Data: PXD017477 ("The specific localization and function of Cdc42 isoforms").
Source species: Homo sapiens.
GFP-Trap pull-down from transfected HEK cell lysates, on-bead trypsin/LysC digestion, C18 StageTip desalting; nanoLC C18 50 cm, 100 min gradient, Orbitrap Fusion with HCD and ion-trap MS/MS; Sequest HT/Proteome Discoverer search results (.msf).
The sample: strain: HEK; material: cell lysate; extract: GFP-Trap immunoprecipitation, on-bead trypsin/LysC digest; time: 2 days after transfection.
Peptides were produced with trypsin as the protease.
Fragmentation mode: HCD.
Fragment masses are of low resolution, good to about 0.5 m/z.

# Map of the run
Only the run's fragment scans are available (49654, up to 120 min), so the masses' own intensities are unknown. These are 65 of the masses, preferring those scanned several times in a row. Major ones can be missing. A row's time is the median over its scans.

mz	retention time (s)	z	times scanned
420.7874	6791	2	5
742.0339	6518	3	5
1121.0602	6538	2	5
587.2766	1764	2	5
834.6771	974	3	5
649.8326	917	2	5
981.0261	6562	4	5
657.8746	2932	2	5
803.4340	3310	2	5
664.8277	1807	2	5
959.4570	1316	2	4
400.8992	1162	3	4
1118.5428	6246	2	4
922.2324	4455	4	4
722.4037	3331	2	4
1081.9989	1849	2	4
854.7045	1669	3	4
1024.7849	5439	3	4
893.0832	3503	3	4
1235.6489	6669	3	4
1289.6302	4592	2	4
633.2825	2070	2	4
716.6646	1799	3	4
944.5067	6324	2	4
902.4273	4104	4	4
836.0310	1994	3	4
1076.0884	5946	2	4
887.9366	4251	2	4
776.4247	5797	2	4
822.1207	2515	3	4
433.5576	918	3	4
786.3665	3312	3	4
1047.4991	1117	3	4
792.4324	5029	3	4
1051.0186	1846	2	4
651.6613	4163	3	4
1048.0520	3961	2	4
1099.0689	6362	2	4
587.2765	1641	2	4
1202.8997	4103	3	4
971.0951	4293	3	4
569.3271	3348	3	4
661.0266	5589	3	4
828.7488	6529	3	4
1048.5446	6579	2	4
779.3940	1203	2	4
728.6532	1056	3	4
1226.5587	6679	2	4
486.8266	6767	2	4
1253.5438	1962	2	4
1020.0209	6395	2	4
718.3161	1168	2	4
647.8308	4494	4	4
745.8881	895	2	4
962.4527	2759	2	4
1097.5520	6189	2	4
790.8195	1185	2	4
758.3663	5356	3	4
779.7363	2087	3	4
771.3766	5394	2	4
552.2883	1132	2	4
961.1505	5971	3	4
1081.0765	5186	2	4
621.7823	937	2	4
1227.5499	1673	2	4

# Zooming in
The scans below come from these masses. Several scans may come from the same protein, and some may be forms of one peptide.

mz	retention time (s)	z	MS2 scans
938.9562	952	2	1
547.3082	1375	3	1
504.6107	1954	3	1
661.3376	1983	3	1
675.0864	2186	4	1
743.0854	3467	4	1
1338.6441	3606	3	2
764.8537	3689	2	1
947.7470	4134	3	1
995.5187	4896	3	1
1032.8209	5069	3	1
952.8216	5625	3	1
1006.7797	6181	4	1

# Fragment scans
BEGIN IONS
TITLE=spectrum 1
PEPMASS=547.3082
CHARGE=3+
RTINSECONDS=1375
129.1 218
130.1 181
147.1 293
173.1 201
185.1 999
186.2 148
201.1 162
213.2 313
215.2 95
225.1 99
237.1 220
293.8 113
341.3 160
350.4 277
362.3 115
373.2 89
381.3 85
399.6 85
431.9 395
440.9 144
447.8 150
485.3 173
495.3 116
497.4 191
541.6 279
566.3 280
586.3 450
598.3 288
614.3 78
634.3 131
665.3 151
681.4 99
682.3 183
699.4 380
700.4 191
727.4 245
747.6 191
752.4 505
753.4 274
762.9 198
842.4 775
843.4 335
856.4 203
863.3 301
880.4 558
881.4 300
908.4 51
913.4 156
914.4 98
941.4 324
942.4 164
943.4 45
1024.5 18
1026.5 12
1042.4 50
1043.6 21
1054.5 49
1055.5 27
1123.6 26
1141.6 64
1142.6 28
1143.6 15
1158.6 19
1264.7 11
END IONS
Fragment matches: y1-18 (129.1), y1 (147.1), y5^2 (293.8), y6^2 (350.4), y3 (362.3), y7^2 (399.6), b4 (485.3), parent-18^3 (541.6), y5 (586.3), b5 (598.3), y6-18 (681.4), y6-17 (682.3), y6 (699.4), y6 isotope (700.4), b6 (727.4), b13^2 (747.6), b7 (842.4), b7 isotope (843.4), y8 (913.4), y8 isotope (914.4), b8 (941.4), b8 isotope (942.4), y9-18 (1024.5), y9 (1042.4), y9 isotope (1043.6), b9 (1054.5), b9 isotope (1055.5), b10-18 (1123.6), b10 (1141.6), b10 isotope (1142.6)
First choice: NRITLEDVISHSKK - confident, 99%

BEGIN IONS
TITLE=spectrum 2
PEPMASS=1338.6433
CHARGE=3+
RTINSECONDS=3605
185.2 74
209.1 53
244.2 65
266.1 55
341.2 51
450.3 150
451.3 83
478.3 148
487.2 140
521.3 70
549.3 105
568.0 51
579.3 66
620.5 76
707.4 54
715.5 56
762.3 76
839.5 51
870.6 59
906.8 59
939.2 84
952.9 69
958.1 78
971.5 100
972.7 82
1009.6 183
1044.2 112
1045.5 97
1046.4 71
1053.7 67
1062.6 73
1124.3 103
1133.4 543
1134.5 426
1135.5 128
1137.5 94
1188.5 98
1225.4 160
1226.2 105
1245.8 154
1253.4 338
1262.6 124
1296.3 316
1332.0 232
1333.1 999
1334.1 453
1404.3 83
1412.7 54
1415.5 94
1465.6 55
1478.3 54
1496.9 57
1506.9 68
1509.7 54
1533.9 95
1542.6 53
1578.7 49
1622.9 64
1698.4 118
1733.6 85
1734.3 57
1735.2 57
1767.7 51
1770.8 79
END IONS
Fragment matches: a2 (185.2), b3 (341.2), y3 (450.3), b4 (478.3), a5 (521.3), b5 (549.3), y4 (579.3), b6 (620.5), y6 (870.6), b17^2 (952.9), y7 (971.5), b18^2 (1009.6), b19-18^2 (1044.2), b10-17 (1045.5), b10-17 isotope (1046.4), b10 (1062.6), y18^2 (1124.3), y19^2 (1188.5), y31^3 (1225.4), y20^2 (1245.8), parent-18^3 (1333.1), a14 (1496.9), y29^2 (1733.6), b16 (1767.7)
First choice: VLQHAASNKLFEGENEHLSSMNNYLSETYQEFRK - fairly confident, 90%

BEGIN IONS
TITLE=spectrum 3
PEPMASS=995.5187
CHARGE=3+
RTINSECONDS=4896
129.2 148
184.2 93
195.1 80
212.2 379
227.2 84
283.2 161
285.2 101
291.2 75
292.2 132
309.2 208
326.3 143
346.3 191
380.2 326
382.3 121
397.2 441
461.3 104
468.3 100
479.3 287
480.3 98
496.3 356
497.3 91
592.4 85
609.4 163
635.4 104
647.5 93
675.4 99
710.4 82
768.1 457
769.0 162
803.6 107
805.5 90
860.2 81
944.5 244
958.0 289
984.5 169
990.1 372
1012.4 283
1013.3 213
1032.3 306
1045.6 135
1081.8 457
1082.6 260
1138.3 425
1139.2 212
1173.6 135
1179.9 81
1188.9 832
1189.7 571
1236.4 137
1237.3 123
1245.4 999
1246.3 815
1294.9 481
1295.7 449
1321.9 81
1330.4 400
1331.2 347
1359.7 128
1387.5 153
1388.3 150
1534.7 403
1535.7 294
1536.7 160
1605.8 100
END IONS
Fragment matches: y1-18 (129.2), a2 (184.2), b2-17 (195.1), b2 (212.2), b3-17 (309.2), b3 (326.3), y3 (346.3), b4-17 (380.2), b4 (397.2), y4 (461.3), a5 (468.3), b5-17 (479.3), b5-17 isotope (480.3), b5 (496.3), b5 isotope (497.3), b6-17 (592.4), b6 (609.4), y5 (647.5), b7 (710.4), y12^2 (768.1), y13^2 (803.6), b8-18 (805.5), y14^2 (860.2), b18^2 (984.5), y17^2 (1032.3), y18^2 (1081.8), y19^2 (1138.3), y20^2 (1188.9), y21-18^2 (1236.4), y21^2 (1245.4), y22^2 (1294.9), y23^2 (1330.4), y24^2 (1387.5), y12 (1534.7), y12 isotope (1535.7), y13 (1605.8)
First choice: NPNAVLTLVDDNLAPEYQKELWDAKK - confident, 99%

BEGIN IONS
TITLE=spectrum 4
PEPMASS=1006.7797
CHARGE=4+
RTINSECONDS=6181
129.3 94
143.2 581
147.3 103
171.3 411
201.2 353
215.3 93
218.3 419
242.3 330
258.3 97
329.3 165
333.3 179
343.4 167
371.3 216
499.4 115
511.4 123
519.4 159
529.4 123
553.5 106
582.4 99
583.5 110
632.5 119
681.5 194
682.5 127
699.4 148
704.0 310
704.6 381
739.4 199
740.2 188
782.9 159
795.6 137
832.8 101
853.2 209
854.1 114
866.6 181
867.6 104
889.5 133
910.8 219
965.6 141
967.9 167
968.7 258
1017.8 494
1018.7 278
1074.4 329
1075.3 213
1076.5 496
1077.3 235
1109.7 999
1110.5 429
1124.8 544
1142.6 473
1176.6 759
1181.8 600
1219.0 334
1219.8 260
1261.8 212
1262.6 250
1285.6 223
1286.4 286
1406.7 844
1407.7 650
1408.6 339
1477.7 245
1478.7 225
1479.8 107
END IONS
Fragment matches: y1-18 (129.3), a2 (143.2), y1 (147.3), b2 (171.3), y2-17 (201.2), y2 (218.3), b3 (242.3), y3 (333.3), a4 (343.4), b4 (371.3), b5 (499.4), y4 (519.4), b6-18 (582.4), y5 (632.5), b7-18 (681.5), b7 (699.4), y11^2 (704.0), b16^2 (832.8), y14^2 (853.2), y7 (889.5), y15^2 (910.8), y8 or y17^2 (1017.8), y18^2 (1074.4), y28^3 (1076.5), y29^3 (1109.7), y19^2 (1124.8), y30^3 (1142.6), y32^3 (1219.0), y33^3 (1261.8), y34^3 (1285.6), y11 (1406.7), y11 isotope (1407.7)
First choice: GIAEQTVVTLRNPNAVLTLVDDNLAPEYQKELWDAK - confident, 99%

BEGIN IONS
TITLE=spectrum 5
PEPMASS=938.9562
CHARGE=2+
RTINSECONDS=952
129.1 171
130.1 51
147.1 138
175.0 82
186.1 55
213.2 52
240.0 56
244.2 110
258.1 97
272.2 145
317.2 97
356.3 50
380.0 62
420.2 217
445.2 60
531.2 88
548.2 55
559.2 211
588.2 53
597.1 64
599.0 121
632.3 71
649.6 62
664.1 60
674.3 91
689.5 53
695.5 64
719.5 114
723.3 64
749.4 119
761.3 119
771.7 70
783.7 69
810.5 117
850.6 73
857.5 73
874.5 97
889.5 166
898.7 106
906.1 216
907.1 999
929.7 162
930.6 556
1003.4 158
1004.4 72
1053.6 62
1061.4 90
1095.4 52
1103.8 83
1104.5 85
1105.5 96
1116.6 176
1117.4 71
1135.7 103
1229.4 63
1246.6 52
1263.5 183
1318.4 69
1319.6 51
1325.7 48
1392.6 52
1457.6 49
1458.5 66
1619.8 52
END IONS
Fragment matches: y1-18 (129.1), y1 (147.1), b2 (186.1), y3 (317.2), y5 (559.2), y6 (674.3), b7 (761.3), b8-17 (857.5), b8 (874.5), y8 (889.5), parent-18^2 (929.7), y9 (1003.4), y9 isotope (1004.4), y10 (1116.6), y10 isotope (1117.4), b12 (1318.4), b12 isotope (1319.6)
First choice: KGGEM[+15.9949]EILNNTDNQGIK - confident, 99%

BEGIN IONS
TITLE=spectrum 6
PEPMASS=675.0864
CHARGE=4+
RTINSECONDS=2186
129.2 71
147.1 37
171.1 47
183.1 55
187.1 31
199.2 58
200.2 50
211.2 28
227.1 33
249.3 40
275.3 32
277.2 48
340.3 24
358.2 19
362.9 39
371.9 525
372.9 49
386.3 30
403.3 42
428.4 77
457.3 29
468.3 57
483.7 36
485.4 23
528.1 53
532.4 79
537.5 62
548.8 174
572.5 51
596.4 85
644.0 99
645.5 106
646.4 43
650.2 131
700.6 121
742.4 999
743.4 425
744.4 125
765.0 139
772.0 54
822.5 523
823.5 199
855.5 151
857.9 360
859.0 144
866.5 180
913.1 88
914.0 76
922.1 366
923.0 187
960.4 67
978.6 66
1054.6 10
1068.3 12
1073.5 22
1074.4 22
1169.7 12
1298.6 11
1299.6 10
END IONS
Fragment matches: y1-18 (129.2), y1 (147.1), a2 (171.1), b2 (199.2), y2 (275.3), y6^2 (371.9), y3-17 (386.3), y3 (403.3), y7^2 (428.4), b4 (457.3), y9^2 (528.1), y4 (532.4), b14^3 (548.8), b11^2 (644.0), y5 (645.5), y5 isotope (646.4), y11^2 (650.2), b12^2 (700.6), y6 (742.4), y6 isotope (743.4), b13^2 (765.0), y13^2 (772.0), b14^2 (822.5), y7 (855.5), b15^2 (857.9), y22^3 (866.5), b16-18^2 (913.1), b16^2 (922.1), b17^2 (978.6), y9 (1054.6), y10 (1169.7), y11 (1298.6), y11 isotope (1299.6)
First choice: TPEEMKHSQSMIEDAQLPLEQKK - confident, 99%

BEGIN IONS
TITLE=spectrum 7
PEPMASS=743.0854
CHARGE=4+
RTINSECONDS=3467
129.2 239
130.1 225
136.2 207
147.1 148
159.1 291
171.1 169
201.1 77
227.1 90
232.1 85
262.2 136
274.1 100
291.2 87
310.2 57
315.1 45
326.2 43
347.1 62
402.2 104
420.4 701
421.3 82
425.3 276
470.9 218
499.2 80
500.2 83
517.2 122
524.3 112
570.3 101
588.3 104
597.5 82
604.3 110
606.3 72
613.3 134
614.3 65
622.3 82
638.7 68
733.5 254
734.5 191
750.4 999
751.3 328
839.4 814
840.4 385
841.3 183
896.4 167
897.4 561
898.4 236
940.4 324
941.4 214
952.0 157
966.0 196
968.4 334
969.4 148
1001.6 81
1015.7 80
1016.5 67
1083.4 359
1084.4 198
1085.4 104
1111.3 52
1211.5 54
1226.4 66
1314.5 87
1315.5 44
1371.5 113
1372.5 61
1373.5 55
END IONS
Fragment matches: y1-18 (129.2), immonium Y (136.2), y1 (147.1), immonium W (159.1), b2-18 (274.1), y2 (310.2), y7^2 (420.4), y8^2 (470.9), b12^3 (524.3), b4 (570.3), y5 (613.3), y5 isotope (614.3), b5 (733.5), y7 (839.4), y7 isotope (840.4), b6 (896.4), y8 (940.4), y8 isotope (941.4), b15^2 (966.0), b16^2 (1015.7), a8 (1083.4), b9 (1226.4)
First choice: KYDYYYNTDSKESSWVTPESCLYK - fairly confident, 90%

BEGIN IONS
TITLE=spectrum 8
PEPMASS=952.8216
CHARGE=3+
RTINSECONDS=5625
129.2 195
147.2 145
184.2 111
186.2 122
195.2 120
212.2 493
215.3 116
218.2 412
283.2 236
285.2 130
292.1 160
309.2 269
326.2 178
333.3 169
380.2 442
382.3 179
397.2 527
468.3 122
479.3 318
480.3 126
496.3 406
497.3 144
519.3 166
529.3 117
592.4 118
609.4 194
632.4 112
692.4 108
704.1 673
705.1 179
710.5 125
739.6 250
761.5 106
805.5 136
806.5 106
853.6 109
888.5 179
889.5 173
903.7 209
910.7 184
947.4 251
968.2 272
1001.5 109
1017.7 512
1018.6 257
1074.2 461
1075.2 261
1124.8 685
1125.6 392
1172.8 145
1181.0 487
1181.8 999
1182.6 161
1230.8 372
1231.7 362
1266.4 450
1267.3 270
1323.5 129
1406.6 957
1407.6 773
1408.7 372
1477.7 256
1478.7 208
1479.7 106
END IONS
Against scan 3, this peptide measures about 128.09 Da lighter. The peaks in common include that scan's b2, b3, b4, b5, b6 and b7. Shifted by that mass, divided by the ion's charge: that scan's y3 to 218.2 (y2 here), y4 to 333.3 (y3 here), y5 to 519.3 (y4 here), y12 to 1406.6 (y11 here), y12^2 to 704.1 (y11^2 here).
Fragment matches: y1-18 (129.2), y1 (147.2), a2 (184.2), b2-17 (195.2), b2 (212.2), y2 (218.2), b3-17 (309.2), b3 (326.2), y3 (333.3), b4-17 (380.2), b4 (397.2), a5 (468.3), b5-17 (479.3), b5-17 isotope (480.3), b5 (496.3), b5 isotope (497.3), y4 (519.3), b6-17 (592.4), b6 (609.4), y5 (632.4), b7-18 (692.4), y11^2 (704.1), b7 (710.5), y12^2 (739.6), y6 (761.5), b8-18 (805.5), y15^2 (910.7), y16^2 (968.2), y8 or y17^2 (1017.7), y18^2 (1074.2), y19^2 (1124.8), y20^2 or y9 (1181.0), y21^2 (1230.8), y22^2 (1266.4), y23^2 (1323.5), y11 (1406.6), y11 isotope (1407.6), y12 (1477.7), y12 isotope (1478.7)
First choice: NPNAVLTLVDDNLAPEYQKELWDAK - confident, 99%

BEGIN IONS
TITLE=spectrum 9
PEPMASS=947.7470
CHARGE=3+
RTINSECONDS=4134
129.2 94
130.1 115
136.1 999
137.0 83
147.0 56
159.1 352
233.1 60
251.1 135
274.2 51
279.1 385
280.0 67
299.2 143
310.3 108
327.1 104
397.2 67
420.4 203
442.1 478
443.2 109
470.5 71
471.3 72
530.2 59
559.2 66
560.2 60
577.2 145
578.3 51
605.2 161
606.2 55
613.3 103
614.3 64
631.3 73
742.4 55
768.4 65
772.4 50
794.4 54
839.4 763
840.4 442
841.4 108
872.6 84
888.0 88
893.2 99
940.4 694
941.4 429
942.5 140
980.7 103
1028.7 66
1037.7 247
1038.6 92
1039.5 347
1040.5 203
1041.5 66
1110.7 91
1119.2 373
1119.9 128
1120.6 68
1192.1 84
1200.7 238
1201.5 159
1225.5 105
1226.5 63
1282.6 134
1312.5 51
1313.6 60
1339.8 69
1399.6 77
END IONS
Compared with scan 7, the neutral mass is about 128.09 Da lighter. Shared peaks include that scan's y1, y2, y5, y7, y7^2 and y8. Shifted by that mass: that scan's b4 to 442.1 (b3 here), b5 to 605.2 (b4 here), b6 to 768.4 (b5 here).
Fragment matches: y1-17 (130.1), immonium Y (136.1), y1 (147.0), immonium W (159.1), a2 (251.1), b2 (279.1), y2 (310.3), y7^2 (420.4), b3 (442.1), b3 isotope (443.2), a4 (577.2), b4 (605.2), b4 isotope (606.2), y5 (613.3), y6 (742.4), b5 (768.4), y7 (839.4), y7 isotope (840.4), y15^2 (872.6), y8 (940.4), y8 isotope (941.4), y17^2 (980.7), y18^2 (1037.7), y9 (1039.5), y9 isotope (1040.5), y19^2 (1119.2), y20^2 (1200.7), y10 (1225.5), y10 isotope (1226.5), y11 (1312.5), b10 (1313.6), y12 (1399.6)
First choice: YDYYYNTDSKESSWVTPESCLYK - fairly confident, 90%

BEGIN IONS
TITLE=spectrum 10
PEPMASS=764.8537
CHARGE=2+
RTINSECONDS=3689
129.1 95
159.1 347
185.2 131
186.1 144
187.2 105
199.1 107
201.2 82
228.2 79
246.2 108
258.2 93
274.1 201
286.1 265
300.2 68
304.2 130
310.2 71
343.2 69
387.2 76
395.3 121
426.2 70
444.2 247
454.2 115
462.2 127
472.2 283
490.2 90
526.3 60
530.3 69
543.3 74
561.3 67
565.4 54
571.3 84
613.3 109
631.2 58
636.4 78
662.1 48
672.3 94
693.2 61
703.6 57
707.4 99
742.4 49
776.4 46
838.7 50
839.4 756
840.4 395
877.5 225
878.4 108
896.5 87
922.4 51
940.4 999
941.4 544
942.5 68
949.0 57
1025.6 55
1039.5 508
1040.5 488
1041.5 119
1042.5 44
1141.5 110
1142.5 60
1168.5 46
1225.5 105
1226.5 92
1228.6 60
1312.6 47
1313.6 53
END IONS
Compared with scan 9, this peptide measures about 1312.53 Da lighter. Recurring here: that scan's y2, y5, y6, y7, y8, y9, y10 and y11.
Fragment matches: y1-18 (129.1), immonium W (159.1), b2-18 (199.1), b3-18 (286.1), b3 (304.2), y2 (310.2), a4 (462.2), b4-18 (472.2), b4 (490.2), y4 (526.3), a5 (561.3), b5-18 (571.3), y5 (613.3), b6-18 (672.3), y6 (742.4), y7 (839.4), y7 isotope (840.4), y8-18 (922.4), y8 (940.4), y8 isotope (941.4), y9 (1039.5), y10 (1225.5), y10 isotope (1226.5), y11 (1312.6)
First choice: ESSWVTPESCLYK - fairly confident, 90%

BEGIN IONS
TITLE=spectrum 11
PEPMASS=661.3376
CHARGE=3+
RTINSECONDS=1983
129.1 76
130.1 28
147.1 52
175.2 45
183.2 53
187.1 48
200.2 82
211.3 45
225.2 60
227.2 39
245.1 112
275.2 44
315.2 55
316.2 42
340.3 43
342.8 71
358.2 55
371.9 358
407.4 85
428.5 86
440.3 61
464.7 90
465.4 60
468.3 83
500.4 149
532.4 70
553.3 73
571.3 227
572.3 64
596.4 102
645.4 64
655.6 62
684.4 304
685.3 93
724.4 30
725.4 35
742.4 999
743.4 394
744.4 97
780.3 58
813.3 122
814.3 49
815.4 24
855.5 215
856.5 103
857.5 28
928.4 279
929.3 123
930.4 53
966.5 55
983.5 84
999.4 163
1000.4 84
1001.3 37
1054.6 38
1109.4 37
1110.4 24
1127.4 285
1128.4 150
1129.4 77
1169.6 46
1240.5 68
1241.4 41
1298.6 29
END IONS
Relative to scan 6, this peptide measures about 715.33 Da lighter. Recurring here: that scan's y5, y6, y6^2, y7, y7^2, y9, y10 and y11. Shifted by that mass, divided by the ion's charge: scan 6's b12^2 to 342.8 (b6^2 here), b13^2 to 407.4 (b7^2 here), b14^2 to 464.7 (b8^2 here), b15^2 to 500.4 (b9^2 here).
Fragment matches: y1 (147.1), b2 (225.2), y2 (275.2), b6^2 (342.8), y6^2 (371.9), b7^2 (407.4), y7^2 (428.5), b4 (440.3), b8^2 (464.7), b9^2 (500.4), y4 (532.4), b5-18 (553.3), b5 (571.3), b5 isotope (572.3), y5 (645.4), b6 (684.4), b6 isotope (685.3), y6-18 (724.4), y6-17 (725.4), y6 (742.4), y6 isotope (743.4), b7 (813.3), b7 isotope (814.3), y7 (855.5), y7 isotope (856.5), b8 (928.4), b8 isotope (929.3), y8-17 (966.5), y8 (983.5), b9 (999.4), b9 isotope (1000.4), y9 (1054.6), b10-18 (1109.4), b10-18 isotope (1110.4), b10 (1127.4), b10 isotope (1128.4), y10 (1169.6), b11 (1240.5), b11 isotope (1241.4), y11 (1298.6)
First choice: HSQSMIEDAQLPLEQKK - confident, 99%

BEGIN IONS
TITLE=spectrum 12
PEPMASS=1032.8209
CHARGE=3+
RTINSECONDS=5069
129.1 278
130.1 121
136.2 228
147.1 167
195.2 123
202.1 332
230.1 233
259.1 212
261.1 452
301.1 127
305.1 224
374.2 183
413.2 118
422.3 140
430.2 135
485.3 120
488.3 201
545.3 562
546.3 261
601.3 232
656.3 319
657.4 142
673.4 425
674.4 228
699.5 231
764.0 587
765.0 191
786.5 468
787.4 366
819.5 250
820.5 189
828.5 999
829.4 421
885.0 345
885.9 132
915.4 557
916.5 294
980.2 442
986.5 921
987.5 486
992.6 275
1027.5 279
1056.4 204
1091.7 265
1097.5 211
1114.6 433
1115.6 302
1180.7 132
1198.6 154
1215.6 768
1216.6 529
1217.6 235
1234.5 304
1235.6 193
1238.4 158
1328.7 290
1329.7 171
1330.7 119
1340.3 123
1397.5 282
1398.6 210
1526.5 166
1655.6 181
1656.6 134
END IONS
Fragment matches: y1-18 (129.1), immonium Y (136.2), y1 (147.1), b2 (202.1), y2 (261.1), b3 (305.1), y3 (374.2), y4 (488.3), y5 (545.3), y5 isotope (546.3), y6-17 (656.3), y6-17 isotope (657.4), y6 (673.4), y6 isotope (674.4), b12^2 (699.5), b13^2 (764.0), y7 (786.5), b14-18^2 (819.5), b14^2 (828.5), b15^2 (885.0), y8 (915.4), y8 isotope (916.5), y9 (986.5), y9 isotope (987.5), b18^2 (1056.4), b19^2 (1091.7), y10-17 (1097.5), y10 (1114.6), y10 isotope (1115.6), y11-17 (1198.6), y11 (1215.6), y11 isotope (1216.6), b11 (1234.5), b11 isotope (1235.6), y12 (1328.7), y12 isotope (1329.7), y23^2 (1340.3), b12 (1397.5), b12 isotope (1398.6), b13 (1526.5), b14 (1655.6), b14 isotope (1656.6)
First choice: NSCISEEERDAYEELLTQAEIQGNINK - fairly confident, 90%

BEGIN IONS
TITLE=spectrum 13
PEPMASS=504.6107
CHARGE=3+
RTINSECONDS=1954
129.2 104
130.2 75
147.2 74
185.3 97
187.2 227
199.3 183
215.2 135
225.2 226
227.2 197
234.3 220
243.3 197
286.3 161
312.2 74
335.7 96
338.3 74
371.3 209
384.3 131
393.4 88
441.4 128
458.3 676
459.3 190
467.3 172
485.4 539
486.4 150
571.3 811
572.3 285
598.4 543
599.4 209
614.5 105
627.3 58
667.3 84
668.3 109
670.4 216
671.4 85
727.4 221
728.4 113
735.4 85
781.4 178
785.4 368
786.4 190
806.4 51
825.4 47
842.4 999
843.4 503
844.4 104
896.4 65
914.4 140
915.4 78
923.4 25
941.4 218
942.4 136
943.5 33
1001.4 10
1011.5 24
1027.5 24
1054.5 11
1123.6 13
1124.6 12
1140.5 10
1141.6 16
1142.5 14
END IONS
Relative to scan 1, this peptide measures about 128.09 Da lighter. Shared peaks include that scan's b4, b5, b6, b7, b8, b9, b10 and y1. Moved by the same mass, divided by the ion's charge: scan 1's y3 to 234.3 (y2 here), y5 to 458.3 (y4 here), y6 to 571.3 (y5 here), y6^2 to 286.3 (y5^2 here), y7^2 to 335.7 (y6^2 here).
Fragment matches: y1-18 (129.2), y1 (147.2), y2 (234.3), y5^2 (286.3), y6^2 (335.7), y3 (371.3), b3 (384.3), y7^2 (393.4), y4 (458.3), y4 isotope (459.3), b4 (485.4), b4 isotope (486.4), y5 (571.3), y5 isotope (572.3), b5 (598.4), b5 isotope (599.4), y6 (670.4), y6 isotope (671.4), b6 (727.4), b6 isotope (728.4), y7 (785.4), y7 isotope (786.4), b7-17 (825.4), b7 (842.4), b7 isotope (843.4), y8-18 (896.4), y8 (914.4), y8 isotope (915.4), b8-18 (923.4), b8 (941.4), b8 isotope (942.4), y9 (1027.5), b9 (1054.5), b10-18 (1123.6), b10 (1141.6), b10 isotope (1142.5)
First choice: NRITLEDVISHSK - confident, 99%

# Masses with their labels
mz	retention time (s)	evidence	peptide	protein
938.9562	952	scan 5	KGGEM[+15.9949]EILNNTDNQGIK	IQGAP2
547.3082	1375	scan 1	NRITLEDVISHSKK	IQGAP2
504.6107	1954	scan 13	NRITLEDVISHSK	IQGAP2
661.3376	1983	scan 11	HSQSMIEDAQLPLEQKK	IQGAP2
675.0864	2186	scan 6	TPEEMKHSQSMIEDAQLPLEQKK	IQGAP2
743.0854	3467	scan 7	KYDYYYNTDSKESSWVTPESCLYK	IQGAP2
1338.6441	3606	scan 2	VLQHAASNKLFEGENEHLSSMNNYLSETYQEFRK	IQGAP2
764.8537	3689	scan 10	ESSWVTPESCLYK	IQGAP2
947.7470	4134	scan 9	YDYYYNTDSKESSWVTPESCLYK	IQGAP2
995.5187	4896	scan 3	NPNAVLTLVDDNLAPEYQKELWDAKK	IQGAP2
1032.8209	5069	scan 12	NSCISEEERDAYEELLTQAEIQGNINK	IQGAP2
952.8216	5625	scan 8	NPNAVLTLVDDNLAPEYQKELWDAK	IQGAP2
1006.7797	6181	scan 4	GIAEQTVVTLRNPNAVLTLVDDNLAPEYQKELWDAK	IQGAP2

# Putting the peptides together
- Scans 1, 2, 3, 4, 5, 6, 7, 8, 9, 10, 11, 12 and 13: 13 peptides of Ras GTPase-activating-like protein IQGAP2 (IQGAP2, Q13576). These scans cover residues 228-264, 274-300, 608-631, 838-851, 856-872, 1144-1177 and 1349-1371 of its 1575 residues.